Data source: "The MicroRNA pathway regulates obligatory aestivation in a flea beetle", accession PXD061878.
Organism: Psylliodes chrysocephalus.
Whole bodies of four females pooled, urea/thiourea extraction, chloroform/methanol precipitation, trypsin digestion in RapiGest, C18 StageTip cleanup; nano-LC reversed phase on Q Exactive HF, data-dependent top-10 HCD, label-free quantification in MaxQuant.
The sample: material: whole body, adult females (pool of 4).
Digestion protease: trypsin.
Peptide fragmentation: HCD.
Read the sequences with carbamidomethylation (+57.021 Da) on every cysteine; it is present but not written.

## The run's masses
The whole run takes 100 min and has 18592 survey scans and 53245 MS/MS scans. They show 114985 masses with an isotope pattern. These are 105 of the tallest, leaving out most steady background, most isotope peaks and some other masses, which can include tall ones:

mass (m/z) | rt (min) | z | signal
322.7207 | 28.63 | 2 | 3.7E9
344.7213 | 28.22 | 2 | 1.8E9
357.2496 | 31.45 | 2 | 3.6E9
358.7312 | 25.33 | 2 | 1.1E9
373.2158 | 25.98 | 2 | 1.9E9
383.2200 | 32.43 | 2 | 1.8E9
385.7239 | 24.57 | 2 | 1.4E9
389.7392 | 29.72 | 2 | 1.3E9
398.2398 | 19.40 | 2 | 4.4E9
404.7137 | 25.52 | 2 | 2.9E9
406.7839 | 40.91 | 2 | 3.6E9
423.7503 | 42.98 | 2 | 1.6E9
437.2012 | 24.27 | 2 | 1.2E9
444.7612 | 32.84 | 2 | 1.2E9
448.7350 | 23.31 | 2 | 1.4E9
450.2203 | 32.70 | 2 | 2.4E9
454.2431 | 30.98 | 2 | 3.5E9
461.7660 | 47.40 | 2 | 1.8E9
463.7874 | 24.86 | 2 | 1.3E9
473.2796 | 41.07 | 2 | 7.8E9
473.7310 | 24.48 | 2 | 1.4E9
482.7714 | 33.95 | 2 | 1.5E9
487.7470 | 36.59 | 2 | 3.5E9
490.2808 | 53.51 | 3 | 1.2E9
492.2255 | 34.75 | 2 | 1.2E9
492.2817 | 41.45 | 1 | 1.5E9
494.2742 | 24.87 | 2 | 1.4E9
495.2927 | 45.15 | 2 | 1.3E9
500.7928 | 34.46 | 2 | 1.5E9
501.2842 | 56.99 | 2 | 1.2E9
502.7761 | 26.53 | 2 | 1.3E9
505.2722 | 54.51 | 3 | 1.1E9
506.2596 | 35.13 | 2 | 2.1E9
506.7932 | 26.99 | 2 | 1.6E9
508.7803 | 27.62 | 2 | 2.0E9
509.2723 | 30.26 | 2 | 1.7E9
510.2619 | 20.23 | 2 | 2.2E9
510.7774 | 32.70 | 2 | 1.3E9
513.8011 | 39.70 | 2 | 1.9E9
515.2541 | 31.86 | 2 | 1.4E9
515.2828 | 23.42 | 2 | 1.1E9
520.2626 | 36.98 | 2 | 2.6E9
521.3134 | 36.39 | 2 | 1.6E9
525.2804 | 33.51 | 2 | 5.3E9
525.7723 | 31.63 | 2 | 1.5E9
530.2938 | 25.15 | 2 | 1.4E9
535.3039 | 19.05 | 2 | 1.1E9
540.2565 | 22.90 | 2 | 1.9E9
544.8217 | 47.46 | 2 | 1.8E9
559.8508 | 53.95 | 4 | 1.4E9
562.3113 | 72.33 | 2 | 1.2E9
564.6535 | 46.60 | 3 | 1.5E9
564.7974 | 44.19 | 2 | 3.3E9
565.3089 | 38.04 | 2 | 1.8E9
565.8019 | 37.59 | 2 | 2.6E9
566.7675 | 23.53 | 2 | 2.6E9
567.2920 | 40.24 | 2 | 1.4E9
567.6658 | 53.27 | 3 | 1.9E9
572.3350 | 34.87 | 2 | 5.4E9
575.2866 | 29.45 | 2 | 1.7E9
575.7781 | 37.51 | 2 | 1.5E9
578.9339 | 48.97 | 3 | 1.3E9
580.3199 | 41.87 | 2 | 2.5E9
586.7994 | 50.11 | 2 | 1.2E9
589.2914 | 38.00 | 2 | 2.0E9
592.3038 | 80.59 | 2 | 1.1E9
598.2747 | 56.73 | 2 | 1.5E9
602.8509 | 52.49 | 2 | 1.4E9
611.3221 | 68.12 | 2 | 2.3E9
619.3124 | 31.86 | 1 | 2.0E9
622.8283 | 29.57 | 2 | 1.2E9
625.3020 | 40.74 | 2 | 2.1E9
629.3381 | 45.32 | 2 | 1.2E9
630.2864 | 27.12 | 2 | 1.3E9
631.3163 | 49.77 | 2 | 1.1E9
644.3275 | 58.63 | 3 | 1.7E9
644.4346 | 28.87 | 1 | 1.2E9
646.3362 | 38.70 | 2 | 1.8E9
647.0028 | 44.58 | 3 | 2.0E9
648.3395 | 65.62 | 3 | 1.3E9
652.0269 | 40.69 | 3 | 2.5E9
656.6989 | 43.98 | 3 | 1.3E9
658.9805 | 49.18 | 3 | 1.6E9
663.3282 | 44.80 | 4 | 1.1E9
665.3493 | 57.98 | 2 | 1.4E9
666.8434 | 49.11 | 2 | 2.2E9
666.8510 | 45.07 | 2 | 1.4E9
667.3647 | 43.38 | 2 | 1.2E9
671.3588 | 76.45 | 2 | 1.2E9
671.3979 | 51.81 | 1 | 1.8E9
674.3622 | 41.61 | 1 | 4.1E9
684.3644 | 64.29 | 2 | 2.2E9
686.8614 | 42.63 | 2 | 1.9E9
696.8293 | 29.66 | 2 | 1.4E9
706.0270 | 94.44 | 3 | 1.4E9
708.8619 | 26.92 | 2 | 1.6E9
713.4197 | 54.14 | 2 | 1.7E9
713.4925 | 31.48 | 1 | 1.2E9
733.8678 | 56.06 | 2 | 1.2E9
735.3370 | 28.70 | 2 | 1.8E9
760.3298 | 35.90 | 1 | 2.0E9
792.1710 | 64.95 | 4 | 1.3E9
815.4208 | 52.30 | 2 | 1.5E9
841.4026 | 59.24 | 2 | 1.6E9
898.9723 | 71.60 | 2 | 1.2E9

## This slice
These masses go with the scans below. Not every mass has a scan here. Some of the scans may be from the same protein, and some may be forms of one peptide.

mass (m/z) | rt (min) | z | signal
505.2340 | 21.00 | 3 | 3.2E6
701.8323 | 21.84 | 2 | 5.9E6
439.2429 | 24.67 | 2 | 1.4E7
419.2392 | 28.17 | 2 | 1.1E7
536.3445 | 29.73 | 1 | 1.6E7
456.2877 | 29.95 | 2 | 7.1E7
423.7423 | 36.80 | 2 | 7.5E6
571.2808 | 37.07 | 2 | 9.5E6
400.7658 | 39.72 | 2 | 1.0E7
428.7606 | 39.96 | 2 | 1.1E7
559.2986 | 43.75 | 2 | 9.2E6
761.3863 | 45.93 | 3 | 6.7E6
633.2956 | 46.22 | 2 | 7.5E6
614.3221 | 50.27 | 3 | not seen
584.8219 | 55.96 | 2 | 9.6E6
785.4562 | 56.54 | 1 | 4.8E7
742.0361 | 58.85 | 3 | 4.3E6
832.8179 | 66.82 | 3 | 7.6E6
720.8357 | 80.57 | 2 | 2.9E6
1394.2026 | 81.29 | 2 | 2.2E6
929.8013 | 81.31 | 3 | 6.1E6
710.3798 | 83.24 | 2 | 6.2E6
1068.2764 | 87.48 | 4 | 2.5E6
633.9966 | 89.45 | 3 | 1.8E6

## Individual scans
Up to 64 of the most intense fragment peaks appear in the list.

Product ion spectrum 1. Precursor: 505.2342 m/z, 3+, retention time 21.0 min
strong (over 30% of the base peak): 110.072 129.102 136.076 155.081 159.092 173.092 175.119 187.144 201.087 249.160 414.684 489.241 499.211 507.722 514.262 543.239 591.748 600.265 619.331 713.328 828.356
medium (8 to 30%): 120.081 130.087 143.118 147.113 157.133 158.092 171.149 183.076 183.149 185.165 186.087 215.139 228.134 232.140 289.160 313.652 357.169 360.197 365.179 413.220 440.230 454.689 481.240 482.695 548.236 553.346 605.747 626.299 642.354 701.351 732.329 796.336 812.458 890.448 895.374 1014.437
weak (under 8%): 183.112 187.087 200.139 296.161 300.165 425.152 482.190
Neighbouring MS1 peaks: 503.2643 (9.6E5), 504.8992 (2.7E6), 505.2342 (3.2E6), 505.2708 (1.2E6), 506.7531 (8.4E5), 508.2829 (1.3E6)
Best match: EALNAWDSHEQGR via the M+1 peak [high]
Source protein: 4-alpha-glucanotransferase (PSYICH_LOCUS3778, A0A9P0G975)
Peak assignments: imm. H (110.072), y1-NH3 (158.092), imm. W (159.092), a2 (173.092), y1 (175.119), b2-H2O (183.076), int NA (186.087), int LN-CO (200.139), b2 (201.087), int LN (228.134), y2 (232.140), b3-H2O (296.161), y5²⁺ (313.652), y6²⁺ (357.169), y3 (360.197), y7²⁺ (414.684), b5-H2O (481.240), y4 (489.241), y8-NH3²⁺ (499.211), y8²⁺ (507.722), y9²⁺ (543.239), y10-NH3²⁺ (591.748), y10²⁺ (600.265), y5 (626.299), y6 (713.328), y7 (828.356), y8 (1014.437)

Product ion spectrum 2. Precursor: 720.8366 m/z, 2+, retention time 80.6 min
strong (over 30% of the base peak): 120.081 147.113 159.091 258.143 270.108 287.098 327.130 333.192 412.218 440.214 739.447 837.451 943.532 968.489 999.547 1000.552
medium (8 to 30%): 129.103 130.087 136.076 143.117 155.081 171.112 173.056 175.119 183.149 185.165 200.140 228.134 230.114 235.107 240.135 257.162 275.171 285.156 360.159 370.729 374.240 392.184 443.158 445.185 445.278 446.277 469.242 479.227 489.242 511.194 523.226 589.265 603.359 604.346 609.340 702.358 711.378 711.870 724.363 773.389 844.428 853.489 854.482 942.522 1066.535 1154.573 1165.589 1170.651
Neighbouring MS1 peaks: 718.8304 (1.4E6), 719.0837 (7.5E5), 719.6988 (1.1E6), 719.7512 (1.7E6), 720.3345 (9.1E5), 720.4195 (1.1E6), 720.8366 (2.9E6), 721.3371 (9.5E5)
Best match: DGNWMIDYIWK [high]
Source protein: 4-alpha-glucanotransferase (PSYICH_LOCUS3778, A0A9P0G975)
Peak assignments: y1-H2O (129.103), y1-NH3 (130.087), imm. Y (136.076), y1 (147.113), imm. W (159.091), b2 (173.056), b3 (287.098), y2 (333.192), int MID (360.159), int IDY (392.184), y3 (446.277), int MIDY (523.226), y4 (609.340), y5 (724.363), y6 (837.451), y7 (968.489), y8 (1154.573)

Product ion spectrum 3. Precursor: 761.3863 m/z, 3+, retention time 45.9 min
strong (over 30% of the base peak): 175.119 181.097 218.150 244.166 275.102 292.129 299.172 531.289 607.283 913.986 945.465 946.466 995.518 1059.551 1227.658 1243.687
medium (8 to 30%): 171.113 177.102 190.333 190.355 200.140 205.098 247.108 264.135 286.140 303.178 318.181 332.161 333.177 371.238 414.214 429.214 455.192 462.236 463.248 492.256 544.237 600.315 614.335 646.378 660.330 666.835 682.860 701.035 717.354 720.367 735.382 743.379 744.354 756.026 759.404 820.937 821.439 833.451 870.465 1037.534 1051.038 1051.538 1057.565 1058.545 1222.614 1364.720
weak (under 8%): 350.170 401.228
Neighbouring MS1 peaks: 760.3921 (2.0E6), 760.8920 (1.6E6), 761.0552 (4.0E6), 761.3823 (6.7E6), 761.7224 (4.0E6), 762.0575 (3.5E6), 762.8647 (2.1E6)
Best match: unassigned

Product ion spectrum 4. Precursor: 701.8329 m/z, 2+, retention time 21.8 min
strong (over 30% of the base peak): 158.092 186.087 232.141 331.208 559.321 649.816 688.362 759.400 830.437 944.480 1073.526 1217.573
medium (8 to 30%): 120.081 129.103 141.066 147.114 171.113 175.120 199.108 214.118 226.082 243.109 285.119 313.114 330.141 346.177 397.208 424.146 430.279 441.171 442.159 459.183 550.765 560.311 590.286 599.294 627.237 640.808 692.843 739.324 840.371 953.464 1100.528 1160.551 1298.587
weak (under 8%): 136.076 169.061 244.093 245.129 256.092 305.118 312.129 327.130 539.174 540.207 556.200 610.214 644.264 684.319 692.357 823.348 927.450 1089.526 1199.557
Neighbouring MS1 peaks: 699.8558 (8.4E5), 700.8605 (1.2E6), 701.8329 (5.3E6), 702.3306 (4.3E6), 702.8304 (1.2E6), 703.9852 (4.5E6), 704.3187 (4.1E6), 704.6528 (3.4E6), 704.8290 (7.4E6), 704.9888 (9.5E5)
Best match: NAGSENAAEEVVGR [high]
Source protein: Uncharacterized protein (PSYICH_LOCUS4081, A0A9P0G5H0)
Peak assignments: a2 (158.092), b2-NH3 (169.061), y1 (175.120), b2 (186.087), b3-NH3 (226.082), y2 (232.141), b3 (243.109), int EN (244.093), b4-H2O (312.129), b4-NH3 (313.114), b4 (330.141), y3 (331.208), y4 (430.279), b5-H2O (441.171), b5-NH3 (442.159), b5 (459.183), b6-NH3 (556.200), y5 (559.321), b7-NH3 (627.237), b7 (644.264), y6 (688.362), y7 (759.400), y8 (830.437), y9-NH3 (927.450), y9 (944.480), y10 (1073.526), y11 (1160.551), y12-H2O (1199.557), y12 (1217.573)

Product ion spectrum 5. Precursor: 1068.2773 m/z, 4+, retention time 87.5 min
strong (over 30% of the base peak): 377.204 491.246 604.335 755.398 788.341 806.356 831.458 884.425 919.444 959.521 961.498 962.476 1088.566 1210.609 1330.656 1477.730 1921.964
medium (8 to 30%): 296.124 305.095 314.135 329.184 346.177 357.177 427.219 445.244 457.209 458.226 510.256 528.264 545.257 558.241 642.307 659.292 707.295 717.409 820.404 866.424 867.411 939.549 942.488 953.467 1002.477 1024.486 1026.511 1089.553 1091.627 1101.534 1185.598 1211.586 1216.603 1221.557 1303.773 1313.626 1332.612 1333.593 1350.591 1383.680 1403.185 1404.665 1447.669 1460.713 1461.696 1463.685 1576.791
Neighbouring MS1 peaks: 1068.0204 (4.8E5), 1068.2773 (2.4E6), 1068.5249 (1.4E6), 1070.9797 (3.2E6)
Best match: VIDDDTFITNSELPSELTNIEPTFVFNQEQNIINTEK via the M+2 peak [fairly high]
Source protein: 4-alpha-glucanotransferase (PSYICH_LOCUS3778, A0A9P0G975)
Peak assignments: int PSE-H2O (296.124), int PSE (314.135), int ITN (329.184), int PTF (346.177), int NIE (357.177), y3 (377.204), int SELP (427.219), int PTFV (445.244), int ELTN (458.226), y4 (491.246), int PSELT (528.264), b5 (558.241), y5 (604.335), int PSELTN (642.307), b6 (659.292), y6 (717.409), b7-H2O (788.341), b7 (806.356), y7 (831.458), b8 (919.444), y8-NH3 (942.488), y8 (959.521), y16²⁺ (961.498), b9-H2O (1002.477), y9 (1088.566), y10 (1216.603), b11 (1221.557), y11-NH3 (1313.626), y11 (1330.656), b12-H2O (1332.612), b12-NH3 (1333.593), b12 (1350.591), y24²⁺ (1403.185), y12-NH3 (1460.713), b13 (1463.685), y12 (1477.730), y13 (1576.791), y16 (1921.964)

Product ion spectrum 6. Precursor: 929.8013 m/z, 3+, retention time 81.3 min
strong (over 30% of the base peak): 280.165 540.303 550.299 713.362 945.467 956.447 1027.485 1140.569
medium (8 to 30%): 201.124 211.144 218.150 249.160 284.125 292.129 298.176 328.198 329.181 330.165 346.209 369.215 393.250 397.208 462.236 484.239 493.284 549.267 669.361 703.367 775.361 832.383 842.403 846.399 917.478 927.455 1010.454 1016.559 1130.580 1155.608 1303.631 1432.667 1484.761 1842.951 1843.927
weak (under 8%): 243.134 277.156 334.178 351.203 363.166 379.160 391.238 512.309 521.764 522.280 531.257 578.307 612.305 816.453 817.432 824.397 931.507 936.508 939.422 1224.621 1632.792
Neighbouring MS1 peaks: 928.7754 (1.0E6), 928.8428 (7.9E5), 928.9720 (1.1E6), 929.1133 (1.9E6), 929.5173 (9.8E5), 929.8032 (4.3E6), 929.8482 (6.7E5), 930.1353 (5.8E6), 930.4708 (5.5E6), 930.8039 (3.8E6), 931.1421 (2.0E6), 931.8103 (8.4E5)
Best match: VAYQSPEGIPISLEYIANEYGFQAK [high]
Source protein: Uncharacterized protein (PSYICH_LOCUS4081, A0A9P0G5H0)
Peak assignments: y2-NH3 (201.124), int IP (211.144), y2 (218.150), int LE (243.134), int YI-CO (249.160), int YI (277.156), int PIS-H2O (280.165), int PEG (284.125), int YQ (292.129), int PIS (298.176), y3-H2O (328.198), y3-NH3 (329.181), int SLE (330.165), b3 (334.178), y3 (346.209), int AYQ (363.166), int YQS (379.160), int PEGI (397.208), b4 (462.236), b5-H2O (531.257), int PISLE (540.303), b5 (549.267), y5 (550.299), int PISLEY (703.367), y6 (713.362), b7 (775.361), y7-H2O (824.397), b8 (832.383), y7 (842.403), a9 (917.478), b9-H2O (927.455), y8-NH3 (939.422), b9 (945.467), y8 (956.447), y9-NH3 (1010.454), y9 (1027.485), y10 (1140.569), b11 (1155.608), b12-H2O (1224.621), y11 (1303.631), y12 (1432.667), b14 (1484.761), y14 (1632.792)

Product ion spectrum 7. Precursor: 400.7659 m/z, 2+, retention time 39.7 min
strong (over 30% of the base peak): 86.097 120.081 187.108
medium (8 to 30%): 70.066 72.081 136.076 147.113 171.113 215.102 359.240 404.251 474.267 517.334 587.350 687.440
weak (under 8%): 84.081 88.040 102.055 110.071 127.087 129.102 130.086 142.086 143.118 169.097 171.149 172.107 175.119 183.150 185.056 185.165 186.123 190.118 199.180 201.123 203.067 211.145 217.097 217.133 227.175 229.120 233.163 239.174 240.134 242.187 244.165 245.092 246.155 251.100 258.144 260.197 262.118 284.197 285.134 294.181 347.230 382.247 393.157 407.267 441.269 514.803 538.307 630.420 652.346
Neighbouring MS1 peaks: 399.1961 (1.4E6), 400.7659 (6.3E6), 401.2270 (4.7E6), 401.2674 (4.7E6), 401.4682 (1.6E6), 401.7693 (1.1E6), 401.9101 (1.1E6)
Best match: LGILGSLK [high]
Source protein: Carboxylic ester hydrolase (PSYICH_LOCUS9903, A0A9P0CVE0)
Peak assignments: imm. K-NH3 (84.081), imm. L/I (86.097), y1-H2O (129.102), y1-NH3 (130.086), a2 (143.118), y1 (147.113), b2 (171.113), int IL-CO (199.180), int SL (201.123), int IL (227.175), int LGS-H2O (240.134), y2-H2O (242.187), int LGS (258.144), y2 (260.197), b3 (284.197), y3 (347.230), y4 (404.251), y5 (517.334), y6 (630.420), y7 (687.440)

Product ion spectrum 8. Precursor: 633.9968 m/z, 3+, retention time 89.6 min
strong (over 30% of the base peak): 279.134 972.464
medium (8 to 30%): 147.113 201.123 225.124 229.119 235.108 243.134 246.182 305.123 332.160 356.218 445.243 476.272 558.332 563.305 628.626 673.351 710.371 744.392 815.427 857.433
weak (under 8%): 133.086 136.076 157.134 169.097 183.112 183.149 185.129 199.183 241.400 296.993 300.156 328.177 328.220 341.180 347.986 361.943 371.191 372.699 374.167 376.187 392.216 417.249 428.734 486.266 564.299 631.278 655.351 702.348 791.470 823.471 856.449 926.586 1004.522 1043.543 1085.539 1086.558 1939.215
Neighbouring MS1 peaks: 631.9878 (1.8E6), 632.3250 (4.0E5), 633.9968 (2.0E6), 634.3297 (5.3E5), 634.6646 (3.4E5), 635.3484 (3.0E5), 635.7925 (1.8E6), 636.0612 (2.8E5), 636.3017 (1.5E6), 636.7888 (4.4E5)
Best match: PAYLLDAALDFFSTEVK [high]
Source protein: 4-alpha-glucanotransferase (PSYICH_LOCUS3778, A0A9P0G975)
Peak assignments: imm. Y (136.076), y1 (147.113), int AL-CO (157.134), b2 (169.097), int AL (185.129), int LD-CO (201.123), int LD (229.119), int AY (235.108), y2 (246.182), int LDA (300.156), b3 (332.160), int LDAA (371.191), int LDF (376.187), a4 (417.249), b4 (445.243), y4 (476.272), b5 (558.332), y5 (563.305), b6-H2O (655.351), b6 (673.351), y6 (710.371), b7 (744.392), b8 (815.427), y7 (857.433), y8 (972.464), b10 (1043.543), y9 (1085.539)

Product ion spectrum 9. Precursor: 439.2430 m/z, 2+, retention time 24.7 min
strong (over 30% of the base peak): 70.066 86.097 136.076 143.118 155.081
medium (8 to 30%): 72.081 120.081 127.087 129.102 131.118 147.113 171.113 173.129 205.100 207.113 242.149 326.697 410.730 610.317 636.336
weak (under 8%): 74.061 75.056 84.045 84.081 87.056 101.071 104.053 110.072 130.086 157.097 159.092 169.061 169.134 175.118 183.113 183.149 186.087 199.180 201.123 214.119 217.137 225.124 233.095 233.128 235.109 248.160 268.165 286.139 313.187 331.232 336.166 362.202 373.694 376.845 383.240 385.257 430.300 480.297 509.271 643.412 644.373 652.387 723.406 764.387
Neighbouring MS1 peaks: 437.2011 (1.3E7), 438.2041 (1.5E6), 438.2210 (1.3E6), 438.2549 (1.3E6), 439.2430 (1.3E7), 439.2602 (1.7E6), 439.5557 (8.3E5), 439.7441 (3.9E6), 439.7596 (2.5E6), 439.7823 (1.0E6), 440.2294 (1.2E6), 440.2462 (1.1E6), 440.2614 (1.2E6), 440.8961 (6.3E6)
Best match: IQVNFEK [low]
Source protein: 4-alpha-glucanotransferase (PSYICH_LOCUS3778, A0A9P0G975), if the peptide is right
Peak assignments: imm. V (72.081), imm. E-H2O (84.045), imm. K-NH3 (84.081), imm. L/I (86.097), imm. N (87.056), imm. Q (101.071), imm. F (120.081), y1-H2O (129.102), y1-NH3 (130.086), y1 (147.113), b2-NH3 (225.124), b2 (242.149), y6-H2O²⁺ (373.694), y5 (636.336), y6 (764.387)

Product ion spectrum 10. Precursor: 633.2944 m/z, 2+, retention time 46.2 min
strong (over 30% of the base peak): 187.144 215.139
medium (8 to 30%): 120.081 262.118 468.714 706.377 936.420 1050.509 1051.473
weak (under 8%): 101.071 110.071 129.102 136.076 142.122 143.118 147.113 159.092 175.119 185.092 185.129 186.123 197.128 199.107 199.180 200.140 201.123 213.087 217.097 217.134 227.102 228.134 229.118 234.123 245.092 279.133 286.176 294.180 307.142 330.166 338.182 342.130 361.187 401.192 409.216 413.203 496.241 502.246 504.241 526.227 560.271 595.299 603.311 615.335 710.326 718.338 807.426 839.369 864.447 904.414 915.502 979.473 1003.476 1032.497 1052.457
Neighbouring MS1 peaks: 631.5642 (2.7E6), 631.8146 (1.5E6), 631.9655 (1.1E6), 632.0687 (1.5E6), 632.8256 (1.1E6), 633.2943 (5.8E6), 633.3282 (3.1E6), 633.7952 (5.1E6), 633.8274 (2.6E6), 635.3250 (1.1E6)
Best match: TLDPEDWAYR [high]
Source protein: 4-alpha-glucanotransferase (PSYICH_LOCUS3778, A0A9P0G975)
Peak assignments: imm. Y (136.076), imm. W (159.092), y1 (175.119), int DP-CO (185.092), a2 (187.144), b2-H2O (197.128), int PE-CO (199.107), int LD-CO (201.123), int DP (213.087), b2 (215.139), int PE (227.102), int LD (229.118), b3 (330.166), y2 (338.182), int DPE (342.130), y3 (409.216), y7²⁺ (468.714), y8²⁺ (526.227), y4 (595.299), y5 (710.326), y6 (839.369), y7 (936.420)
Likely also present: TLADGTPLSDFK, charge 2, m/z 632.83; its peaks: y1 (147.113), b3 (286.176), y2 (294.180), y4 (496.241), y6 (706.377), y7 (807.426), y8 (864.447), y9 (979.473), y10 (1050.509)

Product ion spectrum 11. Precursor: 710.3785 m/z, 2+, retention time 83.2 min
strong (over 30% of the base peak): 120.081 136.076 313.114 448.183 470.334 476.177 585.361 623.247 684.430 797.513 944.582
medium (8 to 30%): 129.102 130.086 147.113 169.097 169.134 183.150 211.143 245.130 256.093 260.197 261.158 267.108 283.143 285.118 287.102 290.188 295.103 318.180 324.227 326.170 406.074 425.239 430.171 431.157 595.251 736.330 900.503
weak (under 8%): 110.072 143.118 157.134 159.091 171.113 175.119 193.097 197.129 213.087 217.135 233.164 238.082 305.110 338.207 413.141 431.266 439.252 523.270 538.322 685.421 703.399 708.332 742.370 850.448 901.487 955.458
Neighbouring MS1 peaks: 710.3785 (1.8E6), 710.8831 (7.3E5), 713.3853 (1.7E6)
Best match: (-17.03)-QGSGYFLVDPILK [high]
Source protein: 4-alpha-glucanotransferase (PSYICH_LOCUS3778, A0A9P0G975)
Peak assignments: imm. F (120.081), y1-H2O (129.102), y1-NH3 (130.086), imm. Y (136.076), y1 (147.113), int PI-CO (183.150), int PI (211.143), int DP (213.087), int FL-CO (233.164), b3-H2O (238.082), b3 (256.093), y2 (260.197), int FL (261.158), a4 (285.118), b4-H2O (295.103), b4 (313.114), int PIL (324.227), int DPI (326.170), int LVDP (425.239), int DPIL (439.252), a5 (448.183), y4 (470.334), b5 (476.177), y5 (585.361), a6 (595.251), b6 (623.247), y6 (684.430), a7 (708.332), b7 (736.330), y7 (797.513), y8 (944.582)

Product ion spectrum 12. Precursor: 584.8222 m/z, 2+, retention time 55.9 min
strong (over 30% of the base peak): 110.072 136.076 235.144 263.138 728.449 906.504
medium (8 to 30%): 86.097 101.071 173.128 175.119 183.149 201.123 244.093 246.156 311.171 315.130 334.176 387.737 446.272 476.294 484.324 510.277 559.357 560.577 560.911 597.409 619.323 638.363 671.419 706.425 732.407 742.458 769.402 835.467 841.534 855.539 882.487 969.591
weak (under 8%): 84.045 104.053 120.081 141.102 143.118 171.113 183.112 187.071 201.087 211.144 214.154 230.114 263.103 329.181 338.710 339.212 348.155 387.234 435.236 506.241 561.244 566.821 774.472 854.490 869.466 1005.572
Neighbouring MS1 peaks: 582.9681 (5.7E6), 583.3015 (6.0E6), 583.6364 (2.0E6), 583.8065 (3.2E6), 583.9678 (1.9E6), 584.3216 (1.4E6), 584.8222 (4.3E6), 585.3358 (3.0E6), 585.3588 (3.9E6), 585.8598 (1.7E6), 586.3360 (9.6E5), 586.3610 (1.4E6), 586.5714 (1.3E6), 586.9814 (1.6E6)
Best match: YVAEFLSLAR [high]
Source protein: 4-alpha-glucanotransferase (PSYICH_LOCUS3778, A0A9P0G975)
Peak assignments: imm. E-H2O (84.045), imm. L/I (86.097), imm. F (120.081), imm. Y (136.076), int VA-CO (143.118), int VA (171.113), y1 (175.119), int AE (201.087), a2 (235.144), y2 (246.156), b2 (263.138), b3 (334.176), int AEF (348.155), y4 (446.272), y5 (559.357), y6 (706.425), y7 (835.467), y8 (906.504), y9 (1005.572)
Likely also present: VTQIMLPLVR, charge 2, m/z 585.36; its peaks: b2 (201.123), b3 (329.181), y4 (484.324), y5 (597.409), y6 (728.449), y7 (841.534), y8 (969.591)

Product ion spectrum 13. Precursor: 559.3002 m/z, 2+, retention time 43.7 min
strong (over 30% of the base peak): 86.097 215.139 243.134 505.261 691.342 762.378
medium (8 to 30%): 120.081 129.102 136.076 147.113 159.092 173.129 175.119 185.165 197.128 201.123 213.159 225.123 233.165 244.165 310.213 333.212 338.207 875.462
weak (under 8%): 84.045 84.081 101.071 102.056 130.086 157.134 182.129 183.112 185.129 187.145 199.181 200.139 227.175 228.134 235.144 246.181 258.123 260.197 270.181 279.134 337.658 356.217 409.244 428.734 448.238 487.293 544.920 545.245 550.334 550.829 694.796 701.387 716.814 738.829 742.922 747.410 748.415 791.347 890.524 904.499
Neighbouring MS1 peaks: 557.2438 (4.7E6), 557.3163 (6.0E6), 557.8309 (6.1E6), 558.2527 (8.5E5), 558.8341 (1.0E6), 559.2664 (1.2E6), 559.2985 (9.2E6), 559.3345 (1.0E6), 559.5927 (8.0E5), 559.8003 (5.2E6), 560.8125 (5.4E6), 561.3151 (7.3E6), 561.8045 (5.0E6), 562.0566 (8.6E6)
Best match: ELIAWGDSVK [high]
Source protein: 4-alpha-glucanotransferase (PSYICH_LOCUS3778, A0A9P0G975)
Peak assignments: imm. E-H2O (84.045), imm. K-NH3 (84.081), imm. L/I (86.097), a1 (102.056), y1-H2O (129.102), y1-NH3 (130.086), y1 (147.113), int IA-CO (157.134), imm. W (159.092), int IA (185.129), int LI-CO (199.181), a2 (215.139), b2-H2O (225.123), int LI (227.175), b2 (243.134), y2 (246.181), int AW (258.123), y3 (333.212), y6-NH3²⁺ (337.658), b3-H2O (338.207), b3 (356.217), b4-H2O (409.244), y4 (448.238), y5 (505.261), y6 (691.342), y7 (762.378), y8 (875.462)

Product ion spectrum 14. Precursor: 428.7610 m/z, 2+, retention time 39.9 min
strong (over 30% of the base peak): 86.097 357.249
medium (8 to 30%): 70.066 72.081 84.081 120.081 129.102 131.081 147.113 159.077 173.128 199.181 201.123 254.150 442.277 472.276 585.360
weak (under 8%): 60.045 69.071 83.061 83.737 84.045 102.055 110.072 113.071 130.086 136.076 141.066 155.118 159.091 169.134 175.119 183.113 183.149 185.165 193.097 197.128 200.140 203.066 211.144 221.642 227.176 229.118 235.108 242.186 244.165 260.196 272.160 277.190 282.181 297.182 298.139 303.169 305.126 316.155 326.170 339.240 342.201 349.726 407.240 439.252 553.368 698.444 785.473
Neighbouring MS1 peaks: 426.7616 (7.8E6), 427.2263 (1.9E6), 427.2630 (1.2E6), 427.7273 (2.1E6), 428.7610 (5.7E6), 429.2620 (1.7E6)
Best match: ASILDPLK [high]
Source protein: 4-alpha-glucanotransferase (PSYICH_LOCUS3778, A0A9P0G975)
Peak assignments: imm. S (60.045), imm. P (70.066), imm. K-NH3 (84.081), imm. L/I (86.097), y1-H2O (129.102), y1-NH3 (130.086), a2 (131.081), b2-H2O (141.066), y1 (147.113), b2 (159.077), int SI-CO (173.128), int SI-H2O (183.113), int PL-CO (183.149), int IL-CO (199.181), int SI (201.123), int PL (211.144), int IL (227.176), int LD (229.118), y2-H2O (242.186), a3 (244.165), b3-H2O (254.150), y2 (260.196), b3 (272.160), int LDP (326.170), y3-H2O (339.240), int ILD (342.201), y6²⁺ (349.726), y3 (357.249), int ILDP (439.252), y4 (472.276), y5 (585.360), y6 (698.444), y7 (785.473)

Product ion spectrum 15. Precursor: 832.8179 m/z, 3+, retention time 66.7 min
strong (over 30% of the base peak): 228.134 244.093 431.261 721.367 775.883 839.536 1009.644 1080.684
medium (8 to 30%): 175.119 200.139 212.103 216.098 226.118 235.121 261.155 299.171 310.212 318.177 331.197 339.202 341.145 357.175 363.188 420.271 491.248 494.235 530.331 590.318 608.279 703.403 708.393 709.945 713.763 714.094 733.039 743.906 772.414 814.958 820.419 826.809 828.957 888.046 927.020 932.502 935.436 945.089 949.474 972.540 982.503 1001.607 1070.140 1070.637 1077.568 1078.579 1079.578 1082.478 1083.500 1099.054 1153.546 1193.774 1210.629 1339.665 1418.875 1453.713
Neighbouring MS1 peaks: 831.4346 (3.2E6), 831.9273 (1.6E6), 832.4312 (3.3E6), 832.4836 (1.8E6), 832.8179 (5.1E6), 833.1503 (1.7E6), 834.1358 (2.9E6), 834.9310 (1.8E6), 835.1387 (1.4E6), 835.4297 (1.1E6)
Best match: NELHNLLDKPQLAGIPVLVLGNK via the M+1 peak [high]
Source protein: ADP-ribosylation factor-like protein 8B-A (PSYICH_LOCUS15228, A0A9P0D696)
Peak assignments: int NL-CO (200.139), a2 (216.098), int PQ (226.118), int NL (228.134), b2 (244.093), y2 (261.155), int IPV (310.212), y3 (318.177), int PQL (339.202), b3 (357.175), y8²⁺ (420.271), y4 (431.261), b4 (494.235), y5 (530.331), b5 (608.279), b12²⁺ (708.393), y14²⁺ (709.945), y20³⁺ (713.763), y20³⁺ iso1 (714.094), b6 (721.367), b13²⁺ (743.906), b14²⁺ (772.414), p-NH3³⁺ (826.809), b15²⁺ (828.957), y8 (839.536), y17²⁺ (888.046), b17²⁺ (927.020), b8 (949.474), y19²⁺ (1001.607), y10 (1009.644), y20²⁺ (1070.140), y20²⁺ iso1 (1070.637), b9 (1077.568), b9 iso1 (1078.579), b9 iso2 (1079.578), y11 (1080.684), y12 (1193.774), y14 (1418.875)

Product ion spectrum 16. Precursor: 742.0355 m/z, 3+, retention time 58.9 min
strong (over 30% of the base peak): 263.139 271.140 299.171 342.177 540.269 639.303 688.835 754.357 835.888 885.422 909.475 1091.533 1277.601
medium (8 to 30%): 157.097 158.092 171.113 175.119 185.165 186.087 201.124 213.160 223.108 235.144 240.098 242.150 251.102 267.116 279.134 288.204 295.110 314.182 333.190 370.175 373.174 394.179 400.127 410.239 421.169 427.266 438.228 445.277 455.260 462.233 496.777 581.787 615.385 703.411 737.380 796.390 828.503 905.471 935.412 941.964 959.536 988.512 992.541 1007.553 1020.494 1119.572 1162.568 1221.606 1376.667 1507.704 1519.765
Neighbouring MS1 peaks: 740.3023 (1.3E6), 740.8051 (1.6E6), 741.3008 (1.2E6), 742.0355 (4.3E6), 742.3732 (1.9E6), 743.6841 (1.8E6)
Best match: GVNAIVYMVDAADSDKIEASR [high]
Source protein: ADP-ribosylation factor-like protein 8B-A (PSYICH_LOCUS15228, A0A9P0D696)
Peak assignments: b2 (157.097), y1-NH3 (158.092), y1 (175.119), int IV-CO (185.165), int NA (186.087), int IV (213.160), y4-NH3²⁺ (223.108), int VY-CO (235.144), int VY (263.139), int YM-CO (267.116), b3 (271.140), int YM (295.110), int NAI (299.171), a4 (314.182), y3 (333.190), b4 (342.177), int VYM (394.179), a5 (427.266), b5 (455.260), y4 (462.233), y11²⁺ (581.787), y12²⁺ (639.303), y13²⁺ (688.835), y6 (703.411), y14²⁺ (754.357), y15²⁺ (835.888), y16²⁺ (885.422), y8 (905.471), y17²⁺ (941.964), y9 (1020.494), y10 (1091.533), y11 (1162.568), y12 (1277.601), y13 (1376.667), y14 (1507.704)

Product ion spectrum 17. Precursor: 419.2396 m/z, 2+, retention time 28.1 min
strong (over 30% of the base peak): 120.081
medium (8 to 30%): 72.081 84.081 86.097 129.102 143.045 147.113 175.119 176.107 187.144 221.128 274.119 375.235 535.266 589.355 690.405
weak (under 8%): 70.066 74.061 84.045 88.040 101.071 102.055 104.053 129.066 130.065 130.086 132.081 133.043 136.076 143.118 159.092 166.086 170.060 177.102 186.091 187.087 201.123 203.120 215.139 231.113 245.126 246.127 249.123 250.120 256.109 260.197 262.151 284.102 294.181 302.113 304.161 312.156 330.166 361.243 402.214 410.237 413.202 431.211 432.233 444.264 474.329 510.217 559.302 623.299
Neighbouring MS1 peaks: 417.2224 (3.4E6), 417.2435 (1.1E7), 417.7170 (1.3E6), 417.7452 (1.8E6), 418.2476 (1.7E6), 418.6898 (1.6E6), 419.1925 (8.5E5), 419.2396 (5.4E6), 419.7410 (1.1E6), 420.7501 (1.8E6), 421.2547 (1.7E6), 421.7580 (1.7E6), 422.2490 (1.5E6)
Best match: FTDITIK [high]
Source protein: 4-alpha-glucanotransferase (PSYICH_LOCUS3778, A0A9P0G975)
Peak assignments: imm. T (74.061), imm. K-NH3 (84.081), imm. L/I (86.097), imm. D (88.040), imm. F (120.081), y1-H2O (129.102), y1-NH3 (130.086), y1 (147.113), int IT-CO (187.144), int IT (215.139), a2 (221.128), b2-H2O (231.113), b2 (249.123), y2 (260.197), int TDI-H2O (312.156), int TDI (330.166), y3 (361.243), p-H2O²⁺ (410.237), int TDIT (431.211), y4 (474.329), y5 (589.355), y6 (690.405)

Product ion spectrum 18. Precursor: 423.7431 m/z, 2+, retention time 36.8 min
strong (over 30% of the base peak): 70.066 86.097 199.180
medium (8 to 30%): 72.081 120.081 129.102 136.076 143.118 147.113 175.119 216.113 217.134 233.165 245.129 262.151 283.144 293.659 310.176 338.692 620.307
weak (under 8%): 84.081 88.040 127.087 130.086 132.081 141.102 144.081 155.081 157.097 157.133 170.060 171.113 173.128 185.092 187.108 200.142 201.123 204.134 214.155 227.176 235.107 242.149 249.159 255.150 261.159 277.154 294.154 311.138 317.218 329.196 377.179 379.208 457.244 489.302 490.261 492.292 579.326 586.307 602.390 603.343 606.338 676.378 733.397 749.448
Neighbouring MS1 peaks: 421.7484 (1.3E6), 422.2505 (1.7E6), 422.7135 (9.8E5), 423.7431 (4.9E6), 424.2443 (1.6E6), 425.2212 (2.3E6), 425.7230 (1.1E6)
Best match: IGPSLFGR [fairly high]
Source protein: 4-alpha-glucanotransferase (PSYICH_LOCUS3778, A0A9P0G975)
Peak assignments: imm. P (70.066), imm. L/I (86.097), imm. F (120.081), int GP-CO (127.087), a2 (143.118), int GP (155.081), int PS-CO (157.097), b2 (171.113), int SL-CO (173.128), y1 (175.119), int PS (185.092), int SL (201.123), int LF-CO (233.165), int LF (261.159), y6²⁺ (338.692), y3 (379.208), y4 (492.292), y5 (579.326), y6 (676.378), y7 (733.397)

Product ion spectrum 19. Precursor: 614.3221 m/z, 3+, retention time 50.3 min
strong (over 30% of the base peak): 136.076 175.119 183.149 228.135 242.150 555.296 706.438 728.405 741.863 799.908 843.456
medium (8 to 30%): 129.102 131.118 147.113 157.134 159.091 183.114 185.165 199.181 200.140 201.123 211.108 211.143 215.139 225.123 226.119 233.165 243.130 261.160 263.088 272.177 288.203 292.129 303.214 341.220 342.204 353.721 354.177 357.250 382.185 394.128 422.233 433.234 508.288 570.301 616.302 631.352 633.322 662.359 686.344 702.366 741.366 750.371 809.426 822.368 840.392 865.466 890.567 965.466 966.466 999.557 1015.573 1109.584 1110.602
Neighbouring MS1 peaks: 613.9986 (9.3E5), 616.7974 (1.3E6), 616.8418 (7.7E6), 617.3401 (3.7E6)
Best match: IQVQFDPFHPNAVTAR via the M+1 peak [high]
Source protein: Large ribosomal subunit protein mL53 (PSYICH_LOCUS3915, A0A9P0CMR7)
Peak assignments: y1 (175.119), b2-NH3 (225.123), b2 (242.150), b3 (341.220), int PFH (382.185), y8²⁺ (433.234), y10²⁺ (555.296), y6 (631.352), y12²⁺ (686.344), y7 (728.405), y13-H2O²⁺ (741.366), y13-NH3²⁺ (741.863), y13²⁺ (750.371), y14²⁺ (799.908), y8 (865.466), y10 (1109.584)

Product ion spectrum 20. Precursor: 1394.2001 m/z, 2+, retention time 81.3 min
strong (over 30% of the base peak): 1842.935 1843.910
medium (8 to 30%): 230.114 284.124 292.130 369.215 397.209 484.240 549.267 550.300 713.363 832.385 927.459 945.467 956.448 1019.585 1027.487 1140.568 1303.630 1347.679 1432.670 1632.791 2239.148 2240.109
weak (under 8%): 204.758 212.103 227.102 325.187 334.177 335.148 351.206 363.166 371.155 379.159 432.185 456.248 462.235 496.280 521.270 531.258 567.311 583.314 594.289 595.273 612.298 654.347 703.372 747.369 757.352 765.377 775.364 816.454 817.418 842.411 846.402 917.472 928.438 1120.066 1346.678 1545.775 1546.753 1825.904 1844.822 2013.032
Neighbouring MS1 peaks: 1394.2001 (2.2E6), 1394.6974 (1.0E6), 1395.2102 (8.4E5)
The same neutral mass as scan 6, in a different charge state and at about the same time. The peaks in common include that scan's y6, y7, y8, y9, y10, y11, y12 and y14.
Best match: VAYQSPEGIPISLEYIANEYGFQAK [high]
Source protein: Uncharacterized protein (PSYICH_LOCUS4081, A0A9P0G5H0)
Peak assignments: int PE (227.102), int PEG (284.124), int YQ (292.130), b3 (334.177), int AYQ (363.166), int SPEG (371.155), int YQS (379.159), int PEGI (397.209), b4 (462.235), a5 (521.270), b5-H2O (531.258), b5 (549.267), y5 (550.300), int PISLEY (703.372), y6 (713.363), a7 (747.369), b7-H2O (757.352), b7 (775.364), b8 (832.385), y7 (842.411), a9 (917.472), b9-H2O (927.459), b9-NH3 (928.438), b9 (945.467), y8 (956.448), y9 (1027.487), y20²⁺ (1120.066), y10 (1140.568), y11 (1303.630), y12 (1432.670), y13 (1545.775), y14 (1632.791), y16-NH3 (1825.904), y16 (1842.935), y18 (2013.032), y20 (2239.148)

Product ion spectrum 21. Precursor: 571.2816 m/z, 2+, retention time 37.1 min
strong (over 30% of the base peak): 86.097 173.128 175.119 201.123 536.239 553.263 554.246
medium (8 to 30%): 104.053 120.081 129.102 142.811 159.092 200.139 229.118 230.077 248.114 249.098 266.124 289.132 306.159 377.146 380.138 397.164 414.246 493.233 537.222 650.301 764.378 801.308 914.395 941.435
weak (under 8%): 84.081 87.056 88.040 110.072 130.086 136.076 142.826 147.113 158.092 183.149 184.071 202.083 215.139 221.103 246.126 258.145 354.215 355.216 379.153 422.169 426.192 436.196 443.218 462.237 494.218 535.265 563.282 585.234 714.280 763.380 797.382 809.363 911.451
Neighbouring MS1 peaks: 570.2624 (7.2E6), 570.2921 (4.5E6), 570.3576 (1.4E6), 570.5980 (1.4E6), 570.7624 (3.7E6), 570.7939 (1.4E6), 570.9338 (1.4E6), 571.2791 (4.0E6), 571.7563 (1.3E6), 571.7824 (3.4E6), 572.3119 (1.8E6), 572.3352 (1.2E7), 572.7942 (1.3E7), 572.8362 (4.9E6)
Best match: SLGSFSTWEK [high]
Source protein: 4-alpha-glucanotransferase (PSYICH_LOCUS3778, A0A9P0G975)
Peak assignments: imm. K-NH3 (84.081), imm. L/I (86.097), imm. F (120.081), y1-H2O (129.102), y1-NH3 (130.086), y1 (147.113), imm. W (159.092), a2 (173.128), b2 (201.123), b3 (258.145), y3 (462.237), y4 (563.282), y6 (797.382), y8 (941.435)

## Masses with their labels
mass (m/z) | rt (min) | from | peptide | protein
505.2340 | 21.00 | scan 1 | EALNAWDSHEQGR via the M+1 peak | 4-alpha-glucanotransferase (A0A9P0G975)
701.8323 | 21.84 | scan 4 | NAGSENAAEEVVGR | Uncharacterized protein (A0A9P0G5H0)
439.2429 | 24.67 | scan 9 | IQVNFEK (uncertain) | 4-alpha-glucanotransferase (A0A9P0G975), if the peptide is right
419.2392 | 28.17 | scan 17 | FTDITIK | 4-alpha-glucanotransferase (A0A9P0G975)
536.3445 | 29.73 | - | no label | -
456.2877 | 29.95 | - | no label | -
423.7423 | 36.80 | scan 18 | IGPSLFGR | 4-alpha-glucanotransferase (A0A9P0G975)
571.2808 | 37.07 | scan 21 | SLGSFSTWEK | 4-alpha-glucanotransferase (A0A9P0G975)
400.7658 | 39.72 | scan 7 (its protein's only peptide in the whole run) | LGILGSLK | Carboxylic ester hydrolase (A0A9P0CVE0) (rests on one peptide)
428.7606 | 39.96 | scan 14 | ASILDPLK | 4-alpha-glucanotransferase (A0A9P0G975)
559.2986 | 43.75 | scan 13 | ELIAWGDSVK | 4-alpha-glucanotransferase (A0A9P0G975)
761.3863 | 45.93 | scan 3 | no label | -
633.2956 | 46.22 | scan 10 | TLDPEDWAYR | 4-alpha-glucanotransferase (A0A9P0G975)
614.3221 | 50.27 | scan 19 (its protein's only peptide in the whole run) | IQVQFDPFHPNAVTAR via the M+1 peak | Large ribosomal subunit protein mL53 (A0A9P0CMR7) (rests on one peptide)
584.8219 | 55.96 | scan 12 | YVAEFLSLAR | 4-alpha-glucanotransferase (A0A9P0G975)
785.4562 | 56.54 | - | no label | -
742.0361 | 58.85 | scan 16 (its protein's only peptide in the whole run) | GVNAIVYMVDAADSDKIEASR | ADP-ribosylation factor-like protein 8B-A (A0A9P0D696) (rests on one peptide)
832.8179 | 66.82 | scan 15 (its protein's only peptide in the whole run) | NELHNLLDKPQLAGIPVLVLGNK via the M+1 peak | ADP-ribosylation factor-like protein 8B-A (A0A9P0D696) (rests on one peptide)
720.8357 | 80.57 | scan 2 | DGNWMIDYIWK | 4-alpha-glucanotransferase (A0A9P0G975)
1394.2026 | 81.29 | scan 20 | VAYQSPEGIPISLEYIANEYGFQAK | Uncharacterized protein (A0A9P0G5H0)
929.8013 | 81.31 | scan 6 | VAYQSPEGIPISLEYIANEYGFQAK | Uncharacterized protein (A0A9P0G5H0)
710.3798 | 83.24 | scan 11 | (-17.03)-QGSGYFLVDPILK | 4-alpha-glucanotransferase (A0A9P0G975)
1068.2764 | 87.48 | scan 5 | VIDDDTFITNSELPSELTNIEPTFVFNQEQNIINTEK via the M+2 peak | 4-alpha-glucanotransferase (A0A9P0G975)
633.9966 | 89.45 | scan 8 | PAYLLDAALDFFSTEVK | 4-alpha-glucanotransferase (A0A9P0G975)

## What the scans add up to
- Scans 1, 2, 5, 8, 10, 11, 12, 13, 14, 17, 18 and 21: 12 peptides of 4-alpha-glucanotransferase (PSYICH_LOCUS3778, A0A9P0G975). These scans cover residues 510-546, 644-651, 721-733, 754-763, 865-881, 909-916, 928-937, 1040-1046, 1106-1115, 1202-1214, 1583-1593 and 1961-1970 of its 2276 residues. Scan 9 may belong here too.
- Scans 4, 6 and 20: 2 peptides of Uncharacterized protein (PSYICH_LOCUS4081, A0A9P0G5H0). These scans cover residues 50-88 of its 136 residues.
- Scans 15 and 16: 2 peptides of ADP-ribosylation factor-like protein 8B-A (PSYICH_LOCUS15228, A0A9P0D696). These scans cover residues 88-131 of its 186 residues.